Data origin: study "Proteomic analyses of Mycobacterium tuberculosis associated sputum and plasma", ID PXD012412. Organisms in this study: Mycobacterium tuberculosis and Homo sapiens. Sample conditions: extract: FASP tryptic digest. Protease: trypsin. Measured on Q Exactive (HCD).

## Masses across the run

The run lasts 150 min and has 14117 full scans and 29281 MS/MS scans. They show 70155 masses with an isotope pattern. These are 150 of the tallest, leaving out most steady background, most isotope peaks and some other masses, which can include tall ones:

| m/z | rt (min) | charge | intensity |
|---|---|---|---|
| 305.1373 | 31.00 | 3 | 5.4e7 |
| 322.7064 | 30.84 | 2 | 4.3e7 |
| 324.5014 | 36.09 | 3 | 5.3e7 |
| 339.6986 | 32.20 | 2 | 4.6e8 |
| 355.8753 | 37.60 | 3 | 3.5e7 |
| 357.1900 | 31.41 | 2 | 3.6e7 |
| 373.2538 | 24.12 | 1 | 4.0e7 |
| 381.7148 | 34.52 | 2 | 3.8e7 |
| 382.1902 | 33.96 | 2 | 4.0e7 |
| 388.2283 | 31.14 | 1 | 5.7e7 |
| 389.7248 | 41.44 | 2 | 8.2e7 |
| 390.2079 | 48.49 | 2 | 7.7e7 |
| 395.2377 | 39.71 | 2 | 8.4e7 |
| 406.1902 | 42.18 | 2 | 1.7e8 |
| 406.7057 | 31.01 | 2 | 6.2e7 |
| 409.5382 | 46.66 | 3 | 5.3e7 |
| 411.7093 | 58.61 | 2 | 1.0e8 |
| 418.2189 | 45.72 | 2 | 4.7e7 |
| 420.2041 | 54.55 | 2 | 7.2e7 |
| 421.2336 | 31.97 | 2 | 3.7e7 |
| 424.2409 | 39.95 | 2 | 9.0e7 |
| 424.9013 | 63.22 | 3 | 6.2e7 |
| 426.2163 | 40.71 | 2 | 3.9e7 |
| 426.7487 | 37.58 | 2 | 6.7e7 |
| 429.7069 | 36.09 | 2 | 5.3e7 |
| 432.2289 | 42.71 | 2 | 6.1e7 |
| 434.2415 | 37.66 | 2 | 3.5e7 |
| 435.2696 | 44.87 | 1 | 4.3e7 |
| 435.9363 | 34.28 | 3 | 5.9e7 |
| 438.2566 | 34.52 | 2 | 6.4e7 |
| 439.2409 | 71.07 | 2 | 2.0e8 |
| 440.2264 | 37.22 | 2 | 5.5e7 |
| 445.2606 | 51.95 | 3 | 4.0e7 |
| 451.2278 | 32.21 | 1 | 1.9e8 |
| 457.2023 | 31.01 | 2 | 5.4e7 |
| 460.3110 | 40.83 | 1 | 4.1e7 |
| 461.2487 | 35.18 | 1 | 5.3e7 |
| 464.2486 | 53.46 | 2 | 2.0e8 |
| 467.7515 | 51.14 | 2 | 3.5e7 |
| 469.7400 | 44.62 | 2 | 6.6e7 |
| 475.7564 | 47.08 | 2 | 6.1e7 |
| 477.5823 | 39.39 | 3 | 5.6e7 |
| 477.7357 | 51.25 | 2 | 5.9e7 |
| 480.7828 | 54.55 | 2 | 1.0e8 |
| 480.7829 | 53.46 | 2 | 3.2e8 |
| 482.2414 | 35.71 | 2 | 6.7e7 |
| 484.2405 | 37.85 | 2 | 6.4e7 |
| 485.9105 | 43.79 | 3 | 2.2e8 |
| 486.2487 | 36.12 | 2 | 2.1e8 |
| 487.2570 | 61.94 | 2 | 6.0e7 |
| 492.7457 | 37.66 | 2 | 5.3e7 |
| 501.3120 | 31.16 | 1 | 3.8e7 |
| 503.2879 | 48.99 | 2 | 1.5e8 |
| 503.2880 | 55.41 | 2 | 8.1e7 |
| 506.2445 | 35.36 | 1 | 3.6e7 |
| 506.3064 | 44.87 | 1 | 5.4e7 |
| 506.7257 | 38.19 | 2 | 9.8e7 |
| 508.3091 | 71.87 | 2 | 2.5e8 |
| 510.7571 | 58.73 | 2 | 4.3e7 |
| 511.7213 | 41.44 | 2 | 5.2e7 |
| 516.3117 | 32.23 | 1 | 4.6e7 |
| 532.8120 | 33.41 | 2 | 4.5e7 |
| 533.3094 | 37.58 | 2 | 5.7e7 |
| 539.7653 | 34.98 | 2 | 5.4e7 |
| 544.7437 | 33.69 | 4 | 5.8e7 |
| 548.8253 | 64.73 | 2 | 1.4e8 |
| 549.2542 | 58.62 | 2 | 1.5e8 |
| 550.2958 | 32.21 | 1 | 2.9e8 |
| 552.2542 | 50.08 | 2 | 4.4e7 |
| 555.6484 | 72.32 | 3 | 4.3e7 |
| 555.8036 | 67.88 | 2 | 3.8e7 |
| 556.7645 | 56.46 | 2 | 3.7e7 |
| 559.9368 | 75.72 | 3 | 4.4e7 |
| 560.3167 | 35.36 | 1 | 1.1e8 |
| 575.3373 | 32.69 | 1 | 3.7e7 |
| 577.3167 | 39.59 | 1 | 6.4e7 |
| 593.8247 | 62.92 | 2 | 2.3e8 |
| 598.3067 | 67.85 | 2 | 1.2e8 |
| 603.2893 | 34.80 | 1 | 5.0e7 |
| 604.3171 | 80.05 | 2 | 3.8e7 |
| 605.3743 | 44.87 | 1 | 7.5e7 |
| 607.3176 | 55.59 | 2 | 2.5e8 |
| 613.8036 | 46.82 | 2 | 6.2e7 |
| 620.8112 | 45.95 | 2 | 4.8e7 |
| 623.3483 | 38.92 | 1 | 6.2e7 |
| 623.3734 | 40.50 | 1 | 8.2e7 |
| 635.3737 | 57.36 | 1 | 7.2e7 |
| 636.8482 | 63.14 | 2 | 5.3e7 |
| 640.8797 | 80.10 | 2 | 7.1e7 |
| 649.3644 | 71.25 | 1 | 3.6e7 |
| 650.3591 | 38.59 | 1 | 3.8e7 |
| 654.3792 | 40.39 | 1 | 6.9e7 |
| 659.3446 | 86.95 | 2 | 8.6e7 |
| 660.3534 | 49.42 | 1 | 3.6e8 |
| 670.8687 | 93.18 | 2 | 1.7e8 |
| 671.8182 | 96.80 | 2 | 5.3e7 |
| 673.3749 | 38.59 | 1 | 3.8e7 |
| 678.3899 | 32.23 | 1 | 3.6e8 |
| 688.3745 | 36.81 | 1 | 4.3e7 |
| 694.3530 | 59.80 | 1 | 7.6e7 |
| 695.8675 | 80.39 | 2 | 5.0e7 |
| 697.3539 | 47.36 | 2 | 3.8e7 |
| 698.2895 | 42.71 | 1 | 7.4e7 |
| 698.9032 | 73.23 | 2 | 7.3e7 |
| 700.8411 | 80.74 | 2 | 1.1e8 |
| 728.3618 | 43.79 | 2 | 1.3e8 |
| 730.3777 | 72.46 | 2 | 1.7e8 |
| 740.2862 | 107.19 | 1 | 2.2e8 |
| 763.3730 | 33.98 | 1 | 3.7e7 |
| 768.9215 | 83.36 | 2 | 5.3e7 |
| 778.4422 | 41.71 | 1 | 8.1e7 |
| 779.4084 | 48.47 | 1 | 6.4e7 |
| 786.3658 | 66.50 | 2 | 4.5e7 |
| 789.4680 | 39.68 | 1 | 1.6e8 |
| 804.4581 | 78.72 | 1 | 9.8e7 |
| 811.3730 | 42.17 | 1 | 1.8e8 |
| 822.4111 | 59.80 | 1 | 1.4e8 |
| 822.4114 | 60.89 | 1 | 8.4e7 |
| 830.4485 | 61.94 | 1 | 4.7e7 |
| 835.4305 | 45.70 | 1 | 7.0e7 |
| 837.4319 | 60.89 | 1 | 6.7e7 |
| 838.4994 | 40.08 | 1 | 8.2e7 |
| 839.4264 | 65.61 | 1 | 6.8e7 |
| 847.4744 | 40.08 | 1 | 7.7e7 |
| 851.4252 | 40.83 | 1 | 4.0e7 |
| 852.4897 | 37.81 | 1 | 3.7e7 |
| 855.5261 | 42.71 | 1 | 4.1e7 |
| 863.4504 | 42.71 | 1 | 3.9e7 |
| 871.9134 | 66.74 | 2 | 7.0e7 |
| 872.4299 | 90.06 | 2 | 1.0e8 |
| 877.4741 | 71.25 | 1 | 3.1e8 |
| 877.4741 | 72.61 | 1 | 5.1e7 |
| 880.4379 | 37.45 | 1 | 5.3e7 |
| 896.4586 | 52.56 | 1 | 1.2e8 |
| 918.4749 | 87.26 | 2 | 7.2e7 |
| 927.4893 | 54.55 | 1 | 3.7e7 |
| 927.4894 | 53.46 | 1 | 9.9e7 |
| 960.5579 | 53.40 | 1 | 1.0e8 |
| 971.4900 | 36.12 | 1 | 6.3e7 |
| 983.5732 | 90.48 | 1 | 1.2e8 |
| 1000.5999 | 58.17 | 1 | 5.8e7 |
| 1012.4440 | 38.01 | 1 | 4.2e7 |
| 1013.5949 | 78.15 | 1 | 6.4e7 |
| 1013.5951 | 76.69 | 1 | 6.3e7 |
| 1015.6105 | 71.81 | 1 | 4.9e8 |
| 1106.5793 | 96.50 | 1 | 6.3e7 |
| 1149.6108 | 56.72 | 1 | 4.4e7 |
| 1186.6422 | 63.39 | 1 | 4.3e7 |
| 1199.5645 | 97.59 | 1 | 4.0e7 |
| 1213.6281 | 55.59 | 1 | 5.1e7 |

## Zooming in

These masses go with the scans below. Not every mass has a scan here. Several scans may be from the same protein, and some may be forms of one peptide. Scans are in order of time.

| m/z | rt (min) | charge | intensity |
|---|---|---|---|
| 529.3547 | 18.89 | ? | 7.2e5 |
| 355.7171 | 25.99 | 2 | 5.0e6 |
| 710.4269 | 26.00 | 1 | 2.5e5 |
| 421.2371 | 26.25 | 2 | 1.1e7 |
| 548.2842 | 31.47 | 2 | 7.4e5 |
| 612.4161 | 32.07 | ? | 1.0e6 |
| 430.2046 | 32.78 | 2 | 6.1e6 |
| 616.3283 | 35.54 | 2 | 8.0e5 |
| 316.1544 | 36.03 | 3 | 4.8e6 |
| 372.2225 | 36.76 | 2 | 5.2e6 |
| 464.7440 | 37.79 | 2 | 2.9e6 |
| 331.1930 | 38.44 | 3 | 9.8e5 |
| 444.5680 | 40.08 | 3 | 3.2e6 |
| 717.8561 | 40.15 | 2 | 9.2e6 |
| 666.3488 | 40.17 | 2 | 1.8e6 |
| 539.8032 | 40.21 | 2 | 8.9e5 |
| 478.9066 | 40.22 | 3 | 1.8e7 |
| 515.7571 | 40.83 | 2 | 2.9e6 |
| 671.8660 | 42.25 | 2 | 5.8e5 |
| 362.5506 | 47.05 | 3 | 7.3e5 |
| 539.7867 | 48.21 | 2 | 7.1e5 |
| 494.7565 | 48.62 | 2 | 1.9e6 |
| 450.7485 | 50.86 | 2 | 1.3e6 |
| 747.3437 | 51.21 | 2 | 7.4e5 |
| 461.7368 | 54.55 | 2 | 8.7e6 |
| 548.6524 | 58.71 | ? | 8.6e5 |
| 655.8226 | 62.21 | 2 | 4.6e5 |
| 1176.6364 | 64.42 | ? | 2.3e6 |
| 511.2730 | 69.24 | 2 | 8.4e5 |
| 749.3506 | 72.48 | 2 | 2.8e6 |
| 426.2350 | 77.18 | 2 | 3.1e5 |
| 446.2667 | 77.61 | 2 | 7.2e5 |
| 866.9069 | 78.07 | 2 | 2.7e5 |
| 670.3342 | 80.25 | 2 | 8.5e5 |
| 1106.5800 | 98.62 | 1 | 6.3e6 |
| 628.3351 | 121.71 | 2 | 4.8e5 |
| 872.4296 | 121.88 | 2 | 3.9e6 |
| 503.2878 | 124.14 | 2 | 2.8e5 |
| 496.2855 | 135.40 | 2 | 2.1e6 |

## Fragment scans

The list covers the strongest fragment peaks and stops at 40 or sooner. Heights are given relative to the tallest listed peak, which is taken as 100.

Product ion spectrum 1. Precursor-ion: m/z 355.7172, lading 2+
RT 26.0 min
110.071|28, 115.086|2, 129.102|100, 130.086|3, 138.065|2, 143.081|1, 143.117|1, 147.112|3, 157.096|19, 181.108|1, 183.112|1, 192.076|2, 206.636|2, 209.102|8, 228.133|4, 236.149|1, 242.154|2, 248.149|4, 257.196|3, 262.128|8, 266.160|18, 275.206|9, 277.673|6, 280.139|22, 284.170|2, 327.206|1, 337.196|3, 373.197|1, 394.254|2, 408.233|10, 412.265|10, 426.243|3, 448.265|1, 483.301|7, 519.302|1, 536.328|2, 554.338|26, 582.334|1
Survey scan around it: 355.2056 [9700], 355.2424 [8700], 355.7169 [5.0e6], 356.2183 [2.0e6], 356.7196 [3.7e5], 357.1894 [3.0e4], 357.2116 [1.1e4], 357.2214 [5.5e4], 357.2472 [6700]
What each peak is: 147.112 [y1], 275.206 [y2], 412.265 [y3], 483.301 [y4], 242.154 [y4++], 554.338 [y5], 277.673 [y5++], 327.206 [y6++], 157.096 [b2], 228.133 [b3], 130.086 [y1-NH3], 257.196 [y2-H2O], 394.254 [y3-H2O], 129.102 [a2], 115.086 [int. AA-CO], 143.081 [int. AA], 181.108 [int. AH-CO], 209.102 [int. AH], 266.160 [int. HK], 280.139 [int. AAH], 337.196 [int. AHK], 408.233 [int. AAHK], 110.071 [immonium H]
Assignment: GVAAHKK
Confidence: 99%
From: Protein S100-A8 (S100A8, P05109)

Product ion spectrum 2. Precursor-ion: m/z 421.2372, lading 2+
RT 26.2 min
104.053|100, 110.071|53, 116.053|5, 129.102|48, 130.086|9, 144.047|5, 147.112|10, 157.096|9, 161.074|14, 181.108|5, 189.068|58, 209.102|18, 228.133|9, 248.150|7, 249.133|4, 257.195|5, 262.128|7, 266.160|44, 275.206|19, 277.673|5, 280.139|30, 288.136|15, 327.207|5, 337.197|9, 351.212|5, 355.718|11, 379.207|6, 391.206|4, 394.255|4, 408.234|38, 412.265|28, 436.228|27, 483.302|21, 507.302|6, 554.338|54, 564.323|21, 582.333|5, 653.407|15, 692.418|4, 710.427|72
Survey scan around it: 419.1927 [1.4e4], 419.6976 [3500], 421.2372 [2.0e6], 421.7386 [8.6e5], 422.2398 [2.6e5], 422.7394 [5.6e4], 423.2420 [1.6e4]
Compared with scan 1, this peptide measures about 131.04 Da heavier. The peaks in common include scan 1's y1, y2, y3, y4, y5, y5++ and y6++. Moved by the same mass: scan 1's b2 to 288.136 (b3 here).
What each peak is: 147.112 [y1], 275.206 [y2], 412.265 [y3], 483.302 [y4], 554.338 [y5], 277.673 [y5++], 653.407 [y6], 327.207 [y6++], 710.427 [y7], 355.718 [y7++], 189.068 [b2], 288.136 [b3], 129.102 [y1-H2O], 130.086 [y1-NH3], 257.195 [y2-H2O], 394.255 [y3-H2O], 161.074 [a2], 157.096 [int. GV], 181.108 [int. AH-CO], 209.102 [int. AH], 228.133 [int. GVA], 266.160 [int. HK], 280.139 [int. AAH], 337.197 [int. AHK], 379.207 [int. VAAH], 408.234 [int. AAHK], 104.053 [immonium M], 110.071 [immonium H]
Assignment: MGVAAHKK
Confidence: 99%
From: Protein S100-A8 (S100A8, P05109)

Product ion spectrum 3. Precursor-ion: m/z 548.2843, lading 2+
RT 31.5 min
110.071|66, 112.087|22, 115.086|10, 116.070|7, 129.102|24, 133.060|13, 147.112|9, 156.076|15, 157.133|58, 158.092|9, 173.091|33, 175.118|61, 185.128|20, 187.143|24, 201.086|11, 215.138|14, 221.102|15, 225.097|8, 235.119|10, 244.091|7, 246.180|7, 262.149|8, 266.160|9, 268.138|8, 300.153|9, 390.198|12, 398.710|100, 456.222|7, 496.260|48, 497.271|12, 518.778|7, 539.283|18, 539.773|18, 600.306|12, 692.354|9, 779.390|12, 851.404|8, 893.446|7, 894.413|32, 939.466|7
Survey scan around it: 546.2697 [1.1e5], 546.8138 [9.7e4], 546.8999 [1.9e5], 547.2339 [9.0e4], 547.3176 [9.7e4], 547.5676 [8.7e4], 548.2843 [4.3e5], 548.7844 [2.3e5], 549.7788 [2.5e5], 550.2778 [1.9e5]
What each peak is: 175.118 [y1], 262.149 [y2], 496.260 [y4], 398.710 [y7++], 456.222 [y8++], 185.128 [b2], 300.153 [b3], 600.306 [b6], 158.092 [y1-NH3], 692.354 [y6-NH3], 779.390 [y7-NH3], 390.198 [y7-NH3++], 894.413 [y8-NH3], 157.133 [a2], 539.283 [parent-H2O++], 539.773 [parent-NH3++], 225.097 [int. HS], 235.119 [int. PH], 110.071 [immonium H], 112.087 [immonium R-NH3]
Assignment: ALDSGRPHSR
Confidence: 99%
From: Integrin alpha-M (ITGAM, P11215)

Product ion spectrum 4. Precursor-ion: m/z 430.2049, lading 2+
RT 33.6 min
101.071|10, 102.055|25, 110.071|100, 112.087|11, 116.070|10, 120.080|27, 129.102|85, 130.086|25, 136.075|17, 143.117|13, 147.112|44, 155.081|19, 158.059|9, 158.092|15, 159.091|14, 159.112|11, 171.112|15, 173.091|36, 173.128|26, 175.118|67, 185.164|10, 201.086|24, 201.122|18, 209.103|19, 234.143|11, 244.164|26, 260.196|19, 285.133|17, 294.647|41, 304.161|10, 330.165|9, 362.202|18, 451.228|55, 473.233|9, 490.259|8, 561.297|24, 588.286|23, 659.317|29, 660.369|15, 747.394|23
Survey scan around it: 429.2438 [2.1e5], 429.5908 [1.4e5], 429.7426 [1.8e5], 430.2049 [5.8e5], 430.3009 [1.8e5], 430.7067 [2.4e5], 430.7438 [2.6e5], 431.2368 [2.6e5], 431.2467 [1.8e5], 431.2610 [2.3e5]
What each peak is: 175.118 [y1], 304.161 [y2], 451.228 [y3], 588.286 [y4], 294.647 [y4++], 659.317 [y5], 330.165 [y5++], 201.086 [b2], 158.092 [y1-NH3], 173.091 [a2], 209.103 [int. AH], 285.133 [int. HF], 102.055 [immonium E], 110.071 [immonium H], 112.087 [immonium R-NH3], 120.080 [immonium F]
Assignment: AEAHFER
Confidence: 99%
From: Protein LEG1 homolog (LEG1, Q6P5S2)
Looks chimeric with: ISVAQGASK (2+), giving 147.112 [y1], 201.122 [b2], 234.143 [y2], 362.202 [y4], 490.259 [y5], 561.297 [y6], 660.369 [y7], 747.394 [y8]

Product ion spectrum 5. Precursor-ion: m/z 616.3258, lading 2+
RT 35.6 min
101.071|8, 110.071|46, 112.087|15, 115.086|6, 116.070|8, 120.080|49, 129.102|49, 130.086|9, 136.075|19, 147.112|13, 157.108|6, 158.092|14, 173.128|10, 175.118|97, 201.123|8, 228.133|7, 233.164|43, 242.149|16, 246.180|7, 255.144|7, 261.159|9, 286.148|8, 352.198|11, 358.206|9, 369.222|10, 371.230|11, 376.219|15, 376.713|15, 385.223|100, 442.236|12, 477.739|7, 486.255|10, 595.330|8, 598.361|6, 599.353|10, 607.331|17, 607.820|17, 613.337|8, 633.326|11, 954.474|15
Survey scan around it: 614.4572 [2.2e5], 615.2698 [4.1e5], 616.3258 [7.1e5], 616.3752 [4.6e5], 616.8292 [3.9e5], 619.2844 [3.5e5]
What each peak is: 175.118 [y1], 385.223 [y6++], 486.255 [y8++], 261.159 [b2], 157.108 [y1-H2O], 158.092 [y1-NH3], 376.219 [y6-H2O++], 376.713 [y6-NH3++], 954.474 [y8-NH3], 477.739 [y8-NH3++], 233.164 [a2], 607.331 [parent-H2O++], 607.820 [parent-NH3++], 173.128 [int. IS-CO], 201.123 [int. IS], 110.071 [immonium H], 112.087 [immonium R-NH3], 120.080 [immonium F]
Assignment: FISDHSITRR
Confidence: 75%
Competing matches: other (25%)
From: Scavenger receptor cysteine-rich domain-containing protein DMBT1 (DMBT1, Q9UGM3), if the peptide is right

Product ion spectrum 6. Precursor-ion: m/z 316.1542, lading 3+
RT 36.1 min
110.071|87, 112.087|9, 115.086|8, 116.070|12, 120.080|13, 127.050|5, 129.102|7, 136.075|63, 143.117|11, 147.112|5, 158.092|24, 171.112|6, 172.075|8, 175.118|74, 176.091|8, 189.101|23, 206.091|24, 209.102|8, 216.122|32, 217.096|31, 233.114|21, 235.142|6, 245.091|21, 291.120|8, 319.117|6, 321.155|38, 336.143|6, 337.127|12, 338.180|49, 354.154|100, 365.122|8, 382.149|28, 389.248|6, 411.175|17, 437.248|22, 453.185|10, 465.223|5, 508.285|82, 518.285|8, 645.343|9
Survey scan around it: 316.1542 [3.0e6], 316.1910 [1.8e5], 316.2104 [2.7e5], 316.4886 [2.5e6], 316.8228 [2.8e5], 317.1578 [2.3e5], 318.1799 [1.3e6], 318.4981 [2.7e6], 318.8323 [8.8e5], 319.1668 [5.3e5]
What each peak is: 175.118 [y1], 338.180 [y2], 437.248 [y3], 508.285 [y4], 645.343 [y5], 158.092 [y1-NH3], 321.155 [y2-NH3], 127.050 [a2], 143.117 [int. AV-CO], 171.112 [int. AV], 209.102 [int. HA], 217.096 [int. N[Ammonia-loss]F-CO], 245.091 [int. N[Ammonia-loss]F], 382.149 [int. N[Ammonia-loss]FH], 453.185 [int. N[Ammonia-loss]FHA], 110.071 [immonium H], 112.087 [immonium R-NH3], 120.080 [immonium F], 136.075 [immonium Y]
Assignment: GN[Ammonia-loss]FHAVYR
Confidence: 70%
Competing matches: other (30%)
From: Protein S100-A8 (S100A8, P05109), if the peptide is right

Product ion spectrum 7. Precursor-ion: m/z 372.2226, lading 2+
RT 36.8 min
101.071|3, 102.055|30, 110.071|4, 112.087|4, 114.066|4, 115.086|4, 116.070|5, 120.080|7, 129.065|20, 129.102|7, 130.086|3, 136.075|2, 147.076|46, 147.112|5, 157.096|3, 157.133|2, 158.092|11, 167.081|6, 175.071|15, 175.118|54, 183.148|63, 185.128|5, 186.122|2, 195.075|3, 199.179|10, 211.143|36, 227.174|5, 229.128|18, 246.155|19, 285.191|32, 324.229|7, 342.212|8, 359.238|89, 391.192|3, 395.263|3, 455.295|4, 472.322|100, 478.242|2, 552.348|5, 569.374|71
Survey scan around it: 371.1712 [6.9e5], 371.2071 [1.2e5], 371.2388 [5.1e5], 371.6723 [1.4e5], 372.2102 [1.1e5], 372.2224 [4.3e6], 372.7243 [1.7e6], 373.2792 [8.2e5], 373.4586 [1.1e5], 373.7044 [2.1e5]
What each peak is: 175.118 [y1], 246.155 [y2], 359.238 [y3], 472.322 [y4], 569.374 [y5], 285.191 [y5++], 175.071 [b2], 158.092 [y1-NH3], 229.128 [y2-NH3], 342.212 [y3-NH3], 455.295 [y4-NH3], 552.348 [y5-NH3], 147.076 [a2], 157.133 [int. IA-CO], 183.148 [int. PL-CO], 185.128 [int. IA], 199.179 [int. LI-CO], 211.143 [int. PL], 227.174 [int. LI], 324.229 [int. PLI], 395.263 [int. PLIA], 112.087 [immonium R-NH3]
Assignment: SSPLIAR
Confidence: 99%
From: Scavenger receptor cysteine-rich domain-containing protein DMBT1 (DMBT1, Q9UGM3) (or a close relative)

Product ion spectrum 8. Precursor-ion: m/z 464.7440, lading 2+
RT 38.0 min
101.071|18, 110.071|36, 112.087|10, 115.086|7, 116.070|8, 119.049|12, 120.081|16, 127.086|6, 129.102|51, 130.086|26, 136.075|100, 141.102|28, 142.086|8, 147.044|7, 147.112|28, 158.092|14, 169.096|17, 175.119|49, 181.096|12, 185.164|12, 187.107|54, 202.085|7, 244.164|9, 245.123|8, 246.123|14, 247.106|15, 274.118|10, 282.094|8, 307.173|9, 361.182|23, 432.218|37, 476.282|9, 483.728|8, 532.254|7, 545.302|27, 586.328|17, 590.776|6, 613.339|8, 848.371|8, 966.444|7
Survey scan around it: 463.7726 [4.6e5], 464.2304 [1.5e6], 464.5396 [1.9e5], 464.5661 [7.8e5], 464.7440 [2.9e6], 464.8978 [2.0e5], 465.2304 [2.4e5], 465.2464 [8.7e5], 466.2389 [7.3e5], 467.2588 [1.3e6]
What each peak is: 175.119 [y1], 476.282 [y4], 613.339 [y5], 307.173 [y5++], 158.092 [y1-NH3], 110.071 [immonium H], 112.087 [immonium R-NH3]
Assignment: ISDHSITR
Confidence: 55%
Competing matches: other (45%)
From: Scavenger receptor cysteine-rich domain-containing protein DMBT1 (DMBT1, Q9UGM3), if the peptide is right

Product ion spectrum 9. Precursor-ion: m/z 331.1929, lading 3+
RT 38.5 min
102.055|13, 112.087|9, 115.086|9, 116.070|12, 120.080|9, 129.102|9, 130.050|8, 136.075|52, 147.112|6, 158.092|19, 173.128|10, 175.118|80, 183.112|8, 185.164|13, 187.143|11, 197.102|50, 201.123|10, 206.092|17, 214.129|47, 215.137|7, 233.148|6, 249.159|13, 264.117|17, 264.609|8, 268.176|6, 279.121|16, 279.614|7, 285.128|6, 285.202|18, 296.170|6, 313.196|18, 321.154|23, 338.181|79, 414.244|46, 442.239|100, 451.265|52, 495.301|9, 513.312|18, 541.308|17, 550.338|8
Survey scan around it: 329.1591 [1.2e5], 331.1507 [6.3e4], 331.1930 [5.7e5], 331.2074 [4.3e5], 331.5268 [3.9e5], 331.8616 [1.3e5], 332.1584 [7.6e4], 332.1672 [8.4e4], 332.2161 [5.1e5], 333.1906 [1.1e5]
What each peak is: 175.118 [y1], 338.181 [y2], 451.265 [y3], 550.338 [y4], 214.129 [b2], 313.196 [b3], 442.239 [b4], 541.308 [b5], 158.092 [y1-NH3], 321.154 [y2-NH3], 197.102 [b2-NH3], 296.170 [b3-NH3], 285.202 [a3], 414.244 [a4], 513.312 [a5], 102.055 [immonium E], 112.087 [immonium R-NH3], 136.075 [immonium Y]
Assignment: GRVEVLYR
Confidence: 99%
From: Scavenger receptor cysteine-rich domain-containing protein DMBT1 (DMBT1, Q9UGM3)

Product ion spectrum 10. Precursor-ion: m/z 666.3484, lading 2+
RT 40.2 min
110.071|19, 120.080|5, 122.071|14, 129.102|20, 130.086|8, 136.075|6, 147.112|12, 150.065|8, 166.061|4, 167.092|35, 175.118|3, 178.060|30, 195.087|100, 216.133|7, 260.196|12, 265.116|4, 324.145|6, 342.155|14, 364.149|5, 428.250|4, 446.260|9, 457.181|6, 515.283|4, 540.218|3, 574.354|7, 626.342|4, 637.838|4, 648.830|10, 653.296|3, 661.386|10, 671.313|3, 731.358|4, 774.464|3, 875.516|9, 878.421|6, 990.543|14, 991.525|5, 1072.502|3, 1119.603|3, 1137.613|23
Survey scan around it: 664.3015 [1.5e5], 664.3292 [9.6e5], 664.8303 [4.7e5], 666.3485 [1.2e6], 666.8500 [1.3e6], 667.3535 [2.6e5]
What each peak is: 147.112 [y1], 260.196 [y2], 446.260 [y4], 574.354 [y5], 661.386 [y6], 774.464 [y7], 875.516 [y8], 990.543 [y9], 1137.613 [y10], 637.838 [y11++], 195.087 [b2], 342.155 [b3], 457.181 [b4], 671.313 [b6], 1072.502 [b10], 129.102 [y1-H2O], 130.086 [y1-NH3], 428.250 [y4-H2O], 1119.603 [y10-H2O], 324.145 [b3-H2O], 540.218 [b5-H2O], 653.296 [b6-H2O], 167.092 [a2], 216.133 [int. SK], 364.149 [int. FDT], 110.071 [immonium H], 120.080 [immonium F]
Assignment: GHFDTLSKGELK
Confidence: 99%
From: Protein S100-A12 (S100A12, P80511)

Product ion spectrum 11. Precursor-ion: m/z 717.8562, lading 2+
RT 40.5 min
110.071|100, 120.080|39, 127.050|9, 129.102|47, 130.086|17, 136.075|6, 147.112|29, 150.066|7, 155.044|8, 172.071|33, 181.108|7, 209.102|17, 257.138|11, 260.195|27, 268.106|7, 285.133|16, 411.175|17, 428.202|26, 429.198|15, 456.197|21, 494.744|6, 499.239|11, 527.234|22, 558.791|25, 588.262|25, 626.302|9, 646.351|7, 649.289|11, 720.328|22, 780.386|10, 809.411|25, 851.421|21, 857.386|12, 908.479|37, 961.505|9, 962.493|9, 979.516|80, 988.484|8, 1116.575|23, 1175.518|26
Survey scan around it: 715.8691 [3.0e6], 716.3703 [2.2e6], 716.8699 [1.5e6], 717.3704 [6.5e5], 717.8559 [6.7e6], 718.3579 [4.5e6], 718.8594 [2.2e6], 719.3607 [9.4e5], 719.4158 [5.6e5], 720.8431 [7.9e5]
What each peak is: 147.112 [y1], 260.195 [y2], 646.351 [y5], 809.411 [y6], 908.479 [y7], 979.516 [y8], 1116.575 [y9], 558.791 [y9++], 172.071 [b2], 456.197 [b4], 527.234 [b5], 626.302 [b6], 1175.518 [b10], 588.262 [b10++], 129.102 [y1-H2O], 130.086 [y1-NH3], 961.505 [y8-H2O], 962.493 [y8-NH3], 155.044 [b2-NH3], 428.202 [a4], 499.239 [a5], 181.108 [int. HA-CO], 209.102 [int. HA], 257.138 [int. FH-CO], 285.133 [int. FH], 110.071 [immonium H], 120.080 [immonium F], 136.075 [immonium Y]
Assignment: GNFHAVYRDDLK
Confidence: 99%
From: Protein S100-A8 (S100A8, P05109)

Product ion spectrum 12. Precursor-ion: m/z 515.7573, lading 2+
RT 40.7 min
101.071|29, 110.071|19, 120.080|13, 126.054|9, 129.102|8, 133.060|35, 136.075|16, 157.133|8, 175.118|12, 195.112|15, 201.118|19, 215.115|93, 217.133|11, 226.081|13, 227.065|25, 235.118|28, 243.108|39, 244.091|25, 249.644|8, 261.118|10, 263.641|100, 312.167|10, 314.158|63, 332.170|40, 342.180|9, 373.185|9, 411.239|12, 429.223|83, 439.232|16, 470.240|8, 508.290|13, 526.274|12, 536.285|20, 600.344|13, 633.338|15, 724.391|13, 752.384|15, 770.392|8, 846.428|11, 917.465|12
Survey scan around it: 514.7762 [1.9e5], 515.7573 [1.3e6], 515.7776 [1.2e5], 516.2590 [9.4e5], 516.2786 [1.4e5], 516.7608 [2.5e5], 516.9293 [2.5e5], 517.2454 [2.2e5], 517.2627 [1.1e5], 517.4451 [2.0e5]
What each peak is: 133.060 [y1], 261.118 [y2], 235.118 [b2], 332.170 [b3], 429.223 [b4], 215.115 [b4++], 526.274 [b5], 263.641 [b5++], 312.167 [b6++], 770.392 [b7], 243.108 [y2-H2O], 244.091 [y2-NH3], 314.158 [b3-H2O], 752.384 [b7-H2O], 195.112 [int. PP], 342.180 [int. PPF], 373.185 [int. PFQ], 439.232 [int. PPPF], 470.240 [int. PPFQ], 536.285 [int. PPPPF], 633.338 [int. PPPPPF], 101.071 [immonium Q], 110.071 [immonium H], 120.080 [immonium F]
Assignment: HPPPPPFQN
Confidence: 99%
From: Proline-rich protein 4 (PRR4, Q16378)

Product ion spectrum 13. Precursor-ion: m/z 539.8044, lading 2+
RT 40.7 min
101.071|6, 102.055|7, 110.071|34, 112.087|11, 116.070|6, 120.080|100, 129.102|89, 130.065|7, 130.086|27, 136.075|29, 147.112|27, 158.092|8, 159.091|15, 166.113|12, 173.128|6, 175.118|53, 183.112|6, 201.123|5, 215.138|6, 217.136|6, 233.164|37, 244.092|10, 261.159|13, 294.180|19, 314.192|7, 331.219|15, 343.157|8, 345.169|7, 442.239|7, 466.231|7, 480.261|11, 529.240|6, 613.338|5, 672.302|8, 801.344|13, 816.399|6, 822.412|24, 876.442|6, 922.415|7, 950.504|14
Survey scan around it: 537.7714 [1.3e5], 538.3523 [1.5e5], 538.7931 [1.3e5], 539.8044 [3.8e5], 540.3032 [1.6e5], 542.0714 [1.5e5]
What each peak is: 147.112 [y1], 294.180 [y2], 480.261 [y3], 822.412 [y7], 950.504 [y8], 129.102 [y1-H2O], 130.086 [y1-NH3], 244.092 [int. GAD], 343.157 [int. GADV], 120.080 [immonium F], 159.091 [immonium W]
Assignment: KKGADVWFK
Confidence: 99%
From: Protein S100-A8 (S100A8, P05109)

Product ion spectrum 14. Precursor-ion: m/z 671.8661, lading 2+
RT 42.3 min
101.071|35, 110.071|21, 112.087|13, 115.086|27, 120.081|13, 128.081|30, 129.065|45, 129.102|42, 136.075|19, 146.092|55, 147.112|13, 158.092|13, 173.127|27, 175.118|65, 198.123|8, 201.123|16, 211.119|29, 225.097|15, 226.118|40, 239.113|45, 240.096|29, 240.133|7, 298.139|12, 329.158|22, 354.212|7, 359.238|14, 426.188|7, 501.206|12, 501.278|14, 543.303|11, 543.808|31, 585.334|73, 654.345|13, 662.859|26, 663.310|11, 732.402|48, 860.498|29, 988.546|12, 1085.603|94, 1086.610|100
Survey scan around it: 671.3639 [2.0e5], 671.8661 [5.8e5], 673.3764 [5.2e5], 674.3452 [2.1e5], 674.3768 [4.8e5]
What each peak is: 175.118 [y1], 359.238 [y3], 585.334 [y5], 732.402 [y6], 860.498 [y7], 988.546 [y8], 1085.603 [y9], 543.303 [y9++], 158.092 [y1-NH3], 239.113 [b2-H2O], 240.096 [b2-NH3], 101.071 [a1], 662.859 [parent-NH3++], 198.123 [int. QP-CO], 226.118 [int. QP], 298.139 [int. PEA], 354.212 [int. PQK], 501.278 [int. PQKF], 112.087 [immonium R-NH3], 120.081 [immonium F], 543.808 [y9++ M+1], 1086.610 [y9 M+1]
Assignment: QQPQKFPEALR as its M+1 isotope
Confidence: 99%
From: Integrin alpha-M (ITGAM, P11215)

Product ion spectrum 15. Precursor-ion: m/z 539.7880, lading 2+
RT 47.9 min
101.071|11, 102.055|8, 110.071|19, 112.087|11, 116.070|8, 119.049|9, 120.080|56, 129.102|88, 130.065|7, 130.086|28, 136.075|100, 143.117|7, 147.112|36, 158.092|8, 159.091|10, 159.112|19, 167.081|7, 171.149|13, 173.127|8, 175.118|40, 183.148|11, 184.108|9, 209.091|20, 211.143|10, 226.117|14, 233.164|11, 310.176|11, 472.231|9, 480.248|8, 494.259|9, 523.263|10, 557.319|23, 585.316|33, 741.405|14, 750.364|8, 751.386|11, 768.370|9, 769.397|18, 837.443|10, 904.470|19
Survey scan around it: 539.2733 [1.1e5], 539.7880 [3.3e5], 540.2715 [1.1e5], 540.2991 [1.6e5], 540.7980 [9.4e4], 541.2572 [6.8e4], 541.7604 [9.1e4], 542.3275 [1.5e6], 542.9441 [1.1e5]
What each peak is: 147.112 [y1], 310.176 [y2], 494.259 [y4], 472.231 [b4], 585.316 [b5], 769.397 [b7], 129.102 [y1-H2O], 130.086 [y1-NH3], 751.386 [b7-H2O], 557.319 [a5], 741.405 [a7], 112.087 [immonium R-NH3], 136.075 [immonium Y]
Assignment: RMPSLPSYK
Confidence: 99%
From: Transketolase (TKT, P29401)

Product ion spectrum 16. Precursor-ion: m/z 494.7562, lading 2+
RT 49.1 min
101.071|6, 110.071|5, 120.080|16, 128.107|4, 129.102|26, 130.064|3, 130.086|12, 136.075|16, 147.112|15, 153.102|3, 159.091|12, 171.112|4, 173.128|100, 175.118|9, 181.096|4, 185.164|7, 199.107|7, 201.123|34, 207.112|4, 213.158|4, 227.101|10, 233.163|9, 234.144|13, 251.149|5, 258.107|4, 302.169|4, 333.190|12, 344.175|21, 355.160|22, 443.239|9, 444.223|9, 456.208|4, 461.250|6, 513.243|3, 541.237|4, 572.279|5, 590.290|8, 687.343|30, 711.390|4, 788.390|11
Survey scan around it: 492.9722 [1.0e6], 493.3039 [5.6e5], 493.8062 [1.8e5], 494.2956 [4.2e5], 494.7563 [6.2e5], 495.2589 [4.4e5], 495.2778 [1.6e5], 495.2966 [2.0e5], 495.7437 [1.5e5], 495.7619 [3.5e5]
What each peak is: 147.112 [y1], 333.190 [y2], 461.250 [y3], 590.290 [y4], 687.343 [y5], 344.175 [y5++], 788.390 [y6], 201.123 [b2], 302.169 [b3], 129.102 [y1-H2O], 130.086 [y1-NH3], 443.239 [y3-H2O], 444.223 [y3-NH3], 572.279 [y4-H2O], 173.128 [a2], 171.112 [int. TP-CO], 181.096 [int. TP-H2O], 199.107 [int. TP], 227.101 [int. PE], 258.107 [int. EQ], 355.160 [int. PEQ], 456.208 [int. TPEQ], 541.237 [int. PEQW], 101.071 [immonium Q], 159.091 [immonium W]
Assignment: SLTPEQWK
Confidence: 99%
From: Immunoglobulin lambda-1 light chain (P0DOX8) (or a close relative)

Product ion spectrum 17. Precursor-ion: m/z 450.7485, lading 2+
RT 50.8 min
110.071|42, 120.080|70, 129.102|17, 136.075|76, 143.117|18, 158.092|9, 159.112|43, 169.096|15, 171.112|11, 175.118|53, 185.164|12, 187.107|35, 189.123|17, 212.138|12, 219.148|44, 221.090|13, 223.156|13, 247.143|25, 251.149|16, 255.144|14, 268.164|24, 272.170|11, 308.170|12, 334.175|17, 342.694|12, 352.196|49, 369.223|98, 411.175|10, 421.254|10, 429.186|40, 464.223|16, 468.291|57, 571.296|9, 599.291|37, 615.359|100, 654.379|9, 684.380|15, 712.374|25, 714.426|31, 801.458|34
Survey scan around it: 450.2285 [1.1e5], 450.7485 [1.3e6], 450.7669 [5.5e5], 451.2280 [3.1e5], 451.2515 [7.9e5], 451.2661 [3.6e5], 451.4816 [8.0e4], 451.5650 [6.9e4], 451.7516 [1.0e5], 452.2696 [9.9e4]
What each peak is: 189.123 [y2], 429.186 [b3], 599.291 [b5], 712.374 [b6], 171.112 [y2-H2O], 411.175 [b3-H2O], 571.296 [a5], 684.380 [a6], 308.170 [int. HIG], 421.254 [int. HIGL], 110.071 [immonium H], 136.075 [immonium Y]
Assignment: YQHIGLVA
Confidence: 65%
Competing matches: other (35%)
From: Integrin alpha-M (ITGAM, P11215), if the peptide is right

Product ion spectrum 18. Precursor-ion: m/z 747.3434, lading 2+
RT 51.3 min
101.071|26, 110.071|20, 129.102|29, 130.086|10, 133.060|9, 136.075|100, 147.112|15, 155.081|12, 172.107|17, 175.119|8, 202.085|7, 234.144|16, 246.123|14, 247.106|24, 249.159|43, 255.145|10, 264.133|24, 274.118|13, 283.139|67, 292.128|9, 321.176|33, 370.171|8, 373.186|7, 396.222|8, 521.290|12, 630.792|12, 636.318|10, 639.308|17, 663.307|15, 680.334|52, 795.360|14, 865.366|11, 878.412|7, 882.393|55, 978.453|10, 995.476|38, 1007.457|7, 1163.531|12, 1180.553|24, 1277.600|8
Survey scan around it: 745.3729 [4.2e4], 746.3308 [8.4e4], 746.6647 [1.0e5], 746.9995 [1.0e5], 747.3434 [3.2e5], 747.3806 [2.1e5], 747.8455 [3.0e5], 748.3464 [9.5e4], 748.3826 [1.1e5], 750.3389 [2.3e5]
What each peak is: 133.060 [y1], 680.334 [y5], 795.360 [y6], 882.393 [y7], 995.476 [y8], 1180.553 [y10], 1277.600 [y11], 639.308 [y11++], 663.307 [y5-NH3], 865.366 [y7-NH3], 978.453 [y8-NH3], 1163.531 [y10-NH3], 630.792 [y11-NH3++], 155.081 [int. PG], 283.139 [int. PGQ], 370.171 [int. SPGQ], 396.222 [int. PGQL], 101.071 [immonium Q], 136.075 [immonium Y]
Assignment: ESPGQLSDYRVEN
Confidence: 99%
From: Protein LEG1 homolog (LEG1, Q6P5S2)

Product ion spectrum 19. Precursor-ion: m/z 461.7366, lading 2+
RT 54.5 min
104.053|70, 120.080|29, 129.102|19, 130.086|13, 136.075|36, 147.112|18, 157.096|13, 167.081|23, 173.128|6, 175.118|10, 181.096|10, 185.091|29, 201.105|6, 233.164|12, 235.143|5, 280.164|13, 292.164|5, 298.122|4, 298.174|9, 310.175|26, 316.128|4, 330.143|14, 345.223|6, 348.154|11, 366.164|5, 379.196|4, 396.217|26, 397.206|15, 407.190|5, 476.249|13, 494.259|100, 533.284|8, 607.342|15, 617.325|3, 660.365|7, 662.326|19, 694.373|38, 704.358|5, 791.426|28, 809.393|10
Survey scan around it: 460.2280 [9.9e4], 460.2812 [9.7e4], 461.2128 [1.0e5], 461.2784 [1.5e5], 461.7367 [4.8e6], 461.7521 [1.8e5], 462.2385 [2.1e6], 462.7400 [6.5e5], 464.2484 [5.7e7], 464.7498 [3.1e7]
Compared with scan 15, this peptide measures about 156.10 Da lighter. The peaks in common include scan 15's y1, y2 and y4. Moved by the same mass: that scan's b4 to 316.128 (b3 here).
What each peak is: 147.112 [y1], 310.175 [y2], 397.206 [y3], 494.259 [y4], 607.342 [y5], 694.373 [y6], 791.426 [y7], 396.217 [y7++], 316.128 [b3], 129.102 [y1-H2O], 130.086 [y1-NH3], 292.164 [y2-H2O], 379.196 [y3-H2O], 476.249 [y4-H2O], 298.122 [b3-H2O], 201.105 [a2], 157.096 [int. PS-CO], 167.081 [int. PS-H2O], 185.091 [int. PS], 280.164 [int. PSL-H2O], 298.174 [int. PSL], 330.143 [int. PSY-H2O], 348.154 [int. PSY], 104.053 [immonium M], 136.075 [immonium Y]
Assignment: MPSLPSYK
Confidence: 99%
From: Transketolase (TKT, P29401)

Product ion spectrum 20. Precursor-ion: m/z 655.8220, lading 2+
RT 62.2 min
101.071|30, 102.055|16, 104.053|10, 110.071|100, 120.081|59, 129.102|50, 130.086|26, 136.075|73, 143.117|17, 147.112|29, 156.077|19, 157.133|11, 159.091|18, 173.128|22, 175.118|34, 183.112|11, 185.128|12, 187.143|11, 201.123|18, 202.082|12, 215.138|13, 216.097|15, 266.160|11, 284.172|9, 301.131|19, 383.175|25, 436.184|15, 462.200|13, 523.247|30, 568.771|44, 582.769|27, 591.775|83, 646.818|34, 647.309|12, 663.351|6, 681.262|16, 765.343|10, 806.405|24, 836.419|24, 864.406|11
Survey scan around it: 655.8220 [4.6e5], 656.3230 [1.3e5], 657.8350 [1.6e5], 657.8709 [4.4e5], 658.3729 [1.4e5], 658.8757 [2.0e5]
What each peak is: 147.112 [y1], 284.172 [y2], 185.128 [b2], 765.343 [b7], 864.406 [b8], 582.769 [b10++], 129.102 [y1-H2O], 130.086 [y1-NH3], 266.160 [y2-H2O], 681.262 [y5-H2O], 157.133 [a2], 836.419 [a8], 646.818 [parent-H2O++], 647.309 [parent-NH3++], 110.071 [immonium H], 136.075 [immonium Y]
Assignment: ALNSIIDVYHK, carrying a calcium ion in place of two protons (+37.947 Da) at an undetermined site
Confidence: 90%
From: Protein S100-A8 (S100A8, P05109)

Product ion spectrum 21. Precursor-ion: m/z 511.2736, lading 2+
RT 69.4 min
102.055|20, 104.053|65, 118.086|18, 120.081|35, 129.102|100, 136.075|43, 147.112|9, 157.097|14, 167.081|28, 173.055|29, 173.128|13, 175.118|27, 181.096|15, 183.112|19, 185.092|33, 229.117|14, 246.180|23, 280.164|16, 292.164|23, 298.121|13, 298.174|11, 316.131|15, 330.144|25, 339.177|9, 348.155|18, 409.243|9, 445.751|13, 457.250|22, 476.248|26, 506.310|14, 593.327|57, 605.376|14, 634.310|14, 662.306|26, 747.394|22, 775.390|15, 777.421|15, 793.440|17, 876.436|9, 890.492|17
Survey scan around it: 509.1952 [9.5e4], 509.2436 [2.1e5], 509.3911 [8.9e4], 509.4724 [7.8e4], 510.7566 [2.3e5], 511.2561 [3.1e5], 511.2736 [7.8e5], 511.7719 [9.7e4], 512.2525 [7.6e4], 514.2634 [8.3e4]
Relative to scan 19, this peptide measures about 99.07 Da heavier. Recurring here: scan 19's b3. Moved by the same mass: scan 19's y1 to 246.180 (y2 here), y2 to 409.243 (y3 here), y4 to 593.327 (y5 here), y6 to 793.440 (y7 here), y7 to 890.492 (y8 here).
What each peak is: 118.086 [y1], 246.180 [y2], 409.243 [y3], 593.327 [y5], 793.440 [y7], 890.492 [y8], 445.751 [y8++], 316.131 [b3], 298.121 [b3-H2O], 280.164 [int. PSL-H2O], 298.174 [int. PSL], 330.144 [int. PSY-H2O], 348.155 [int. PSY], 476.248 [int. PSYK], 104.053 [immonium M], 136.075 [immonium Y]
Assignment: MPSLPSYKV
Confidence: 90%
From: Transketolase (TKT, P29401)

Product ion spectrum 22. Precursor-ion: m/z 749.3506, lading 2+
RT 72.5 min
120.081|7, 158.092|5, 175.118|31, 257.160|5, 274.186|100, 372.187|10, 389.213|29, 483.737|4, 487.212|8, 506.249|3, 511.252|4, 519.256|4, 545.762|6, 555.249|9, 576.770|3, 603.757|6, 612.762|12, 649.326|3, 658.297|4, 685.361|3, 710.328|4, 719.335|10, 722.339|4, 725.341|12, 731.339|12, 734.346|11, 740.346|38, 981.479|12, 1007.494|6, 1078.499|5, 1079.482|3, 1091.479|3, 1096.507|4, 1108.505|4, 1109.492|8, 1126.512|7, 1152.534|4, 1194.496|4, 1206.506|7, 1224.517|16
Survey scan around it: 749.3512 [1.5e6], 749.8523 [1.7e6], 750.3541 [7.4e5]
What each peak is: 175.118 [y1], 274.186 [y2], 389.213 [y3], 511.252 [y9++], 1109.492 [b11], 1224.517 [b12], 158.092 [y1-NH3], 257.160 [y2-NH3], 372.187 [y3-NH3], 545.762 [y10-H2O++], 1091.479 [b11-H2O], 1206.506 [b12-H2O], 740.346 [parent-H2O++], 120.081 [immonium F]
Assignment: FGQGSGPIVLDDVR + a calcium ion in place of two protons (+37.947 Da) (site open)
Confidence: 25%
Competing matches: other (75%)
From: Scavenger receptor cysteine-rich domain-containing protein DMBT1 (DMBT1, Q9UGM3), if the peptide is right

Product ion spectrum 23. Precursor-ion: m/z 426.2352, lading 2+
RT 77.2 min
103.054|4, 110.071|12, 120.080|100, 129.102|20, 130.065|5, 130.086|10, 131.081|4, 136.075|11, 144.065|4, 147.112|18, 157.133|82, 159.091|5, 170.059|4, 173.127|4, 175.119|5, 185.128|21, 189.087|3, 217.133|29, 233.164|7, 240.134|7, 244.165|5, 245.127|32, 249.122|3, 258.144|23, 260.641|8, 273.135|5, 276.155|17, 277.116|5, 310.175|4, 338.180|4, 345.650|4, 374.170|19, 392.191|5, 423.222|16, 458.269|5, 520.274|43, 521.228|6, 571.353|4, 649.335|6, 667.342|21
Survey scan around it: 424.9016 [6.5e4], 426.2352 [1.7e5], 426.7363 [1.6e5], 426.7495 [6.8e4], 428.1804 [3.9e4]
What each peak is: 147.112 [y1], 276.155 [y2], 423.222 [y3], 520.274 [y4], 260.641 [y4++], 667.342 [y5], 185.128 [b2], 129.102 [y1-H2O], 130.086 [y1-NH3], 258.144 [y2-H2O], 649.335 [y5-H2O], 157.133 [a2], 217.133 [int. FP-CO], 245.127 [int. FP], 249.122 [int. FE-CO], 277.116 [int. FE], 374.170 [int. PFE], 120.080 [immonium F]
Assignment: ALFPFEK
Confidence: 99%
From: Integrin alpha-M (ITGAM, P11215)

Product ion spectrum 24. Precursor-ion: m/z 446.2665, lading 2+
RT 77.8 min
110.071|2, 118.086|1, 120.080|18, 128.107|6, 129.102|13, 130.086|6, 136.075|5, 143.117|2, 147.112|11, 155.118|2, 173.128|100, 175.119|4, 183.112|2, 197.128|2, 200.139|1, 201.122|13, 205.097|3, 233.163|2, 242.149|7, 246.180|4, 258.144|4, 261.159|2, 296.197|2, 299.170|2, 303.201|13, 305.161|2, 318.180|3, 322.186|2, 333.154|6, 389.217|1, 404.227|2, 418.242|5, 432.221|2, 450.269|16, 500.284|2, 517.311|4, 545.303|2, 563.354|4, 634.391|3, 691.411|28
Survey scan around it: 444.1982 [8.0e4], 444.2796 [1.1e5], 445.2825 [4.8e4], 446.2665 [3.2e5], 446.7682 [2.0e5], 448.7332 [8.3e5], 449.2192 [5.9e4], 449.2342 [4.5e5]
What each peak is: 147.112 [y1], 246.180 [y2], 303.201 [y3], 450.269 [y4], 563.354 [y5], 634.391 [y6], 691.411 [y7], 201.122 [b2], 258.144 [b3], 129.102 [y1-H2O], 130.086 [y1-NH3], 183.112 [b2-H2O], 173.128 [a2], 205.097 [int. FG], 233.163 [int. IF-CO], 242.149 [int. LGA], 261.159 [int. IF], 318.180 [int. IFG], 389.217 [int. GAIF], 120.080 [immonium F]
Assignment: SLGAIFGVK
Confidence: 99%
From: Sulfide:quinone oxidoreductase, mitochondrial (SQOR, Q9Y6N5)

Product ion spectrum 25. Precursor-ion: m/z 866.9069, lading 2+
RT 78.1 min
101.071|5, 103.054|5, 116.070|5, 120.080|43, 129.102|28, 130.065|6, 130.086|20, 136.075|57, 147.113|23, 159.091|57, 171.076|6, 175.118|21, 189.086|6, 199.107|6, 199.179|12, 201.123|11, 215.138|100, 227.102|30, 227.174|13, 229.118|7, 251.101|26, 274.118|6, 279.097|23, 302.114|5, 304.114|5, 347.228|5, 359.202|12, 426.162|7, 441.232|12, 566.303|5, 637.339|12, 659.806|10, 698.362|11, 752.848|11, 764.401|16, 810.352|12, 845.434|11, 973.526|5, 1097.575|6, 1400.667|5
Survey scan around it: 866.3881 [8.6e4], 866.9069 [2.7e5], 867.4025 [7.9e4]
What each peak is: 147.113 [y1], 347.228 [y3], 698.362 [y6], 845.434 [y7], 973.526 [y8], 659.806 [y11++], 752.848 [y12++], 810.352 [y13++], 229.118 [b2], 129.102 [y1-H2O], 130.086 [y1-NH3], 201.123 [a2], 171.076 [int. ST-H2O], 189.086 [int. ST], 251.101 [int. YS], 120.080 [immonium F], 136.075 [immonium Y], 159.091 [immonium W]
Assignment: IDWDDDKFYSTSLK
Confidence: 99%
From: Immunoglobulin heavy variable 2-70D (IGHV2-70D, A0A0C4DH43)

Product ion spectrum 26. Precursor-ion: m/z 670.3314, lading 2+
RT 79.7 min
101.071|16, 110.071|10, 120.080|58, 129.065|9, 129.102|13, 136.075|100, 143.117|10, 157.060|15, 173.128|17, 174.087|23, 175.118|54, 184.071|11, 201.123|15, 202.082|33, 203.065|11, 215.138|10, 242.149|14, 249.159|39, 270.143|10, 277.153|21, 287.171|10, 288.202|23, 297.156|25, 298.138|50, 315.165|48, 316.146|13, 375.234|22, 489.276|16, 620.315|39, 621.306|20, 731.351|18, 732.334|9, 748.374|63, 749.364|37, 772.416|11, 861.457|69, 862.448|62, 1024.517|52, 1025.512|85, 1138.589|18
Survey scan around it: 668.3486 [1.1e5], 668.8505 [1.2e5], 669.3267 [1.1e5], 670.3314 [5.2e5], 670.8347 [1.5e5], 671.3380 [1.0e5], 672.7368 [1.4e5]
What each peak is: 621.306 [y5], 749.364 [y6], 1024.517 [y8], 202.082 [b2], 315.165 [b3], 129.102 [y1-H2O], 732.334 [y6-NH3], 184.071 [b2-H2O], 297.156 [b3-H2O], 298.138 [b3-NH3], 174.087 [a2], 287.171 [a3], 101.071 [immonium Q], 120.080 [immonium F]
Assignment: NSLFQQGM[Oxidation]RNK as its M+1 isotope
Confidence: 70%
Competing matches: other (30%)
From: Sodium/potassium-transporting ATPase subunit alpha-4 (ATP1A4, Q13733), if the peptide is right

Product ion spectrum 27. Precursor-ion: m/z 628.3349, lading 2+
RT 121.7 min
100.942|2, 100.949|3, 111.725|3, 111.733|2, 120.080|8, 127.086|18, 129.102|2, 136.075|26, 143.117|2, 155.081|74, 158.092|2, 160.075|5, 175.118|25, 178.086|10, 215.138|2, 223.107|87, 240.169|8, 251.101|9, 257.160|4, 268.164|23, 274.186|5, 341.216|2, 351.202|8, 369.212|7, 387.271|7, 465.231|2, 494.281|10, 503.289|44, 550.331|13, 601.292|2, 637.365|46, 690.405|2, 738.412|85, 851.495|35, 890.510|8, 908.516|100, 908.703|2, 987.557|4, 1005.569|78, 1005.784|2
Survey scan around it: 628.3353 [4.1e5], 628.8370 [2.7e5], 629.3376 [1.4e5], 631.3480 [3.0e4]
What each peak is: 175.118 [y1], 274.186 [y2], 387.271 [y3], 550.331 [y4], 637.365 [y5], 738.412 [y6], 851.495 [y7], 908.516 [y8], 1005.569 [y9], 503.289 [y9++], 251.101 [b2], 158.092 [y1-NH3], 257.160 [y2-NH3], 890.510 [y8-H2O], 987.557 [y9-H2O], 494.281 [y9-H2O++], 601.292 [b6-H2O], 223.107 [a2], 127.086 [int. PG-CO], 155.081 [int. PG], 215.138 [int. LT], 268.164 [int. PGL], 369.212 [int. PGLT], 465.231 [int. LTSY], 136.075 [immonium Y]
Assignment: SYPGLTSYLVR
Confidence: 99%
From: Neutrophil gelatinase-associated lipocalin (LCN2, P80188)

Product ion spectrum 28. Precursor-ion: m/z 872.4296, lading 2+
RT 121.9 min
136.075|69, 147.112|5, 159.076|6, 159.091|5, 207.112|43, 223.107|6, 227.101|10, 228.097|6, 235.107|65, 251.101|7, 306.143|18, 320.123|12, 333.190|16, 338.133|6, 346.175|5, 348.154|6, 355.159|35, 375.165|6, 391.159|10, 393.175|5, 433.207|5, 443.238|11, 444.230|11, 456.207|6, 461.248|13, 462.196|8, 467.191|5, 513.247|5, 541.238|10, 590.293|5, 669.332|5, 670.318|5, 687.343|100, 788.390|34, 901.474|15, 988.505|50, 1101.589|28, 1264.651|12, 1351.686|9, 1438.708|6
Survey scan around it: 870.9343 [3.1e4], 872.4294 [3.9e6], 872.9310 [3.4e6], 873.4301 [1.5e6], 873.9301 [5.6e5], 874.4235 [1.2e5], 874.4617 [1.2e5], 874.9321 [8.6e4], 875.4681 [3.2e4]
Relative to scan 16, the neutral mass is about 755.35 Da heavier. The peaks in common include that scan's y1, y2, y3, y4, y5 and y6.
What each peak is: 147.112 [y1], 333.190 [y2], 461.248 [y3], 590.293 [y4], 687.343 [y5], 788.390 [y6], 901.474 [y7], 988.505 [y8], 1101.589 [y9], 1264.651 [y10], 1351.686 [y11], 1438.708 [y12], 235.107 [b2], 306.143 [b3], 393.175 [b4], 443.238 [y3-H2O], 669.332 [y5-H2O], 670.318 [y5-NH3], 375.165 [b4-H2O], 462.196 [b5-H2O], 207.112 [a2], 159.076 [int. AS], 223.107 [int. SY-CO], 227.101 [int. PE], 251.101 [int. SY], 320.123 [int. SSY-H2O], 338.133 [int. SSY], 355.159 [int. PEQ], 456.207 [int. TPEQ], 541.238 [int. PEQW], 136.075 [immonium Y], 159.091 [immonium W]
Assignment: YAASSYLSLTPEQWK
Confidence: 99%
From: Immunoglobulin lambda-1 light chain (P0DOX8) (or a close relative)

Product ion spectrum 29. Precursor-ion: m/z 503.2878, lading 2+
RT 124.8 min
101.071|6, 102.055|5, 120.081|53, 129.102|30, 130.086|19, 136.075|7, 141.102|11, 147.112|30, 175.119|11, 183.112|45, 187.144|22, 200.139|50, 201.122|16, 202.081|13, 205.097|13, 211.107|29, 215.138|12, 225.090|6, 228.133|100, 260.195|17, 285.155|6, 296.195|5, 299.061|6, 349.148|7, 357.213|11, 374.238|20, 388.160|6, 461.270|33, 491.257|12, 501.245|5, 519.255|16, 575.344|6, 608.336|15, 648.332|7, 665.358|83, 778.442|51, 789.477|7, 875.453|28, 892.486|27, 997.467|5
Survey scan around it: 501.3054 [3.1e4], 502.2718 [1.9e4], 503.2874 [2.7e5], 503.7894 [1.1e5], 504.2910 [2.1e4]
What each peak is: 147.112 [y1], 260.195 [y2], 374.238 [y3], 461.270 [y4], 608.336 [y5], 665.358 [y6], 778.442 [y7], 892.486 [y8], 228.133 [b2], 129.102 [y1-H2O], 130.086 [y1-NH3], 357.213 [y3-NH3], 648.332 [y6-NH3], 875.453 [y8-NH3], 211.107 [b2-NH3], 200.139 [a2], 202.081 [int. SN], 205.097 [int. GF], 285.155 [int. NLG], 349.148 [int. FSN], 120.081 [immonium F]
Assignment: INLGFSNLK
Confidence: 99%
From: Scavenger receptor cysteine-rich domain-containing protein DMBT1 (DMBT1, Q9UGM3)

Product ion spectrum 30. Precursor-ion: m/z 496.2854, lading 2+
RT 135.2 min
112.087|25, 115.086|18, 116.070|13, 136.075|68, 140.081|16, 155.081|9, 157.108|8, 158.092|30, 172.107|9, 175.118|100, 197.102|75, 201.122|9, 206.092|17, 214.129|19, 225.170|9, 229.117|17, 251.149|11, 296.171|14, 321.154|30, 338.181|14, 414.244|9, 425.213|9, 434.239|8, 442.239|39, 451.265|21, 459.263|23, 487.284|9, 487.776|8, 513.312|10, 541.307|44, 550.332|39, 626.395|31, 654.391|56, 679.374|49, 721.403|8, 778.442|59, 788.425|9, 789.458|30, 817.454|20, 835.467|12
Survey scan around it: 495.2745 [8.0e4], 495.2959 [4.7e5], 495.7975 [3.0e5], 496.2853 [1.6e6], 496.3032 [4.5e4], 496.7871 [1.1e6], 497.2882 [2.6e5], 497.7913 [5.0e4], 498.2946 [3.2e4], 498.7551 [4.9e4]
The same neutral mass as scan 9, at another charge, but 97 min later. Shared peaks include that scan's b2, b4, b5, y1, y2, y3 and y4.
What each peak is: 175.118 [y1], 338.181 [y2], 451.265 [y3], 550.332 [y4], 679.374 [y5], 778.442 [y6], 214.129 [b2], 442.239 [b4], 541.307 [b5], 654.391 [b6], 817.454 [b7], 157.108 [y1-H2O], 158.092 [y1-NH3], 321.154 [y2-NH3], 434.239 [y3-NH3], 459.263 [y7-NH3++], 197.102 [b2-NH3], 296.171 [b3-NH3], 425.213 [b4-NH3], 414.244 [a4], 513.312 [a5], 626.395 [a6], 789.458 [a7], 487.284 [parent-H2O++], 487.776 [parent-NH3++], 201.122 [int. VE-CO], 229.117 [int. VE], 112.087 [immonium R-NH3], 136.075 [immonium Y]
Assignment: GRVEVLYR
Confidence: 99%
From: Scavenger receptor cysteine-rich domain-containing protein DMBT1 (DMBT1, Q9UGM3)

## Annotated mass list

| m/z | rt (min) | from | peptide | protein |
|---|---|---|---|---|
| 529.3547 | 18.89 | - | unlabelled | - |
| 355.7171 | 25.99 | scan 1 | GVAAHKK | S100A8 |
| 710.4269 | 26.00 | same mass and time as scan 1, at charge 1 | GVAAHKK | S100A8 |
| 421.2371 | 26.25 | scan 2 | MGVAAHKK | S100A8 |
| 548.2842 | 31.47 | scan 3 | ALDSGRPHSR | ITGAM |
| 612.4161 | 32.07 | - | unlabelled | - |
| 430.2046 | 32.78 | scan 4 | AEAHFER | LEG1 |
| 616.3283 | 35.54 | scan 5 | FISDHSITRR (uncertain) | DMBT1, if the peptide is right |
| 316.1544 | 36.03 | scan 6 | GN[Ammonia-loss]FHAVYR (uncertain) | S100A8, if the peptide is right |
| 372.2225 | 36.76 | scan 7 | SSPLIAR | DMBT1 (or a close relative) |
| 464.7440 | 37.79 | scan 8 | ISDHSITR (uncertain) | DMBT1, if the peptide is right |
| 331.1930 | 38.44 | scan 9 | GRVEVLYR | DMBT1 |
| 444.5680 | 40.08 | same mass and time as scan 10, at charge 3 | GHFDTLSKGELK | S100A12 |
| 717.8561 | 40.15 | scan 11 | GNFHAVYRDDLK | S100A8 |
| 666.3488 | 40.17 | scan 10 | GHFDTLSKGELK | S100A12 |
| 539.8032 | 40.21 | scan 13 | KKGADVWFK | S100A8 |
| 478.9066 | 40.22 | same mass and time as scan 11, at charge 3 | GNFHAVYRDDLK | S100A8 |
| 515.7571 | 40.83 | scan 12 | HPPPPPFQN | PRR4 |
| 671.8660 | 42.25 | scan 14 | QQPQKFPEALR as its M+1 isotope | ITGAM |
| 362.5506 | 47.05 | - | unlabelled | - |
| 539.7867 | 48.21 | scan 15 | RMPSLPSYK | TKT |
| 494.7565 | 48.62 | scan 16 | SLTPEQWK | Immunoglobulin lambda-1 light chain (P0DOX8) (or a close relative) |
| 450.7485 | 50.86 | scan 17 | YQHIGLVA (uncertain) | ITGAM, if the peptide is right |
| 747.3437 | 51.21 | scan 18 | ESPGQLSDYRVEN | LEG1 |
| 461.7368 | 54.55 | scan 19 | MPSLPSYK | TKT |
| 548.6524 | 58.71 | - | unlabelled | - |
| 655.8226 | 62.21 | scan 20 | ALNSIIDVYHK with a calcium ion in place of two protons (+37.947 Da); the site is not settled | S100A8 |
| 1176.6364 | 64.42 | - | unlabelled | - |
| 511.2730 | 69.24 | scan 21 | MPSLPSYKV | TKT |
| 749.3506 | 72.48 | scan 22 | FGQGSGPIVLDDVR + a calcium ion in place of two protons (+37.947 Da) (site open) (only a guess) | DMBT1, if the peptide is right |
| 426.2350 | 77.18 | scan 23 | ALFPFEK | ITGAM |
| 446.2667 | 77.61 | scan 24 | SLGAIFGVK | SQOR |
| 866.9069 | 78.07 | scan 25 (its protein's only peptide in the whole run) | IDWDDDKFYSTSLK | IGHV2-70D (rests on one peptide) |
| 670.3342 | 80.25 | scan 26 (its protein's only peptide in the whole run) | NSLFQQGM[Oxidation]RNK as its M+1 isotope (uncertain) | ATP1A4, if the peptide is right (rests on one peptide) |
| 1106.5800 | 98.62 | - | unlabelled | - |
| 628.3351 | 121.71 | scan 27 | SYPGLTSYLVR | LCN2 |
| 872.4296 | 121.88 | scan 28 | YAASSYLSLTPEQWK | Immunoglobulin lambda-1 light chain (P0DOX8) (or a close relative) |
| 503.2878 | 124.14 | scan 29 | INLGFSNLK | DMBT1 |
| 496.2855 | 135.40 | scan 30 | GRVEVLYR | DMBT1 |

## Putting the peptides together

- Scans 1, 2, 11, 13 and 20: 5 peptides of Protein S100-A8 (S100A8, P05109). These scans cover residues 8-18, 24-35, 48-56 and 78-85 of its 93 residues. Scan 6 may belong here too.
- Scans 3, 14 and 23: 3 peptides of Integrin alpha-M (ITGAM, P11215). These scans cover residues 132-142, 679-688 and 762-768 of its 1152 residues. Scan 17 may belong here too.
- Scans 4 and 18: 2 peptides of Protein LEG1 homolog (LEG1, Q6P5S2). These scans cover residues 35-47 and 232-238 of its 330 residues.
- Scans 7, 9, 29 and 30: 3 peptides of Scavenger receptor cysteine-rich domain-containing protein DMBT1 (DMBT1, Q9UGM3). These scans cover residues 245-252, 1804-1812 and 2073-2079 of its 2413 residues. 1 of the peptides could also come from a close relative. Scans 5, 8 and 22 may belong here too.
- Scans 15, 19 and 21: 3 peptides of Transketolase (TKT, P29401). These scans cover residues 302-311 of its 623 residues.
- Scans 16 and 28: 2 peptides of Immunoglobulin lambda-1 light chain (P0DOX8). These scans cover residues 176-190 of its 216 residues. Each could also come from a close relative.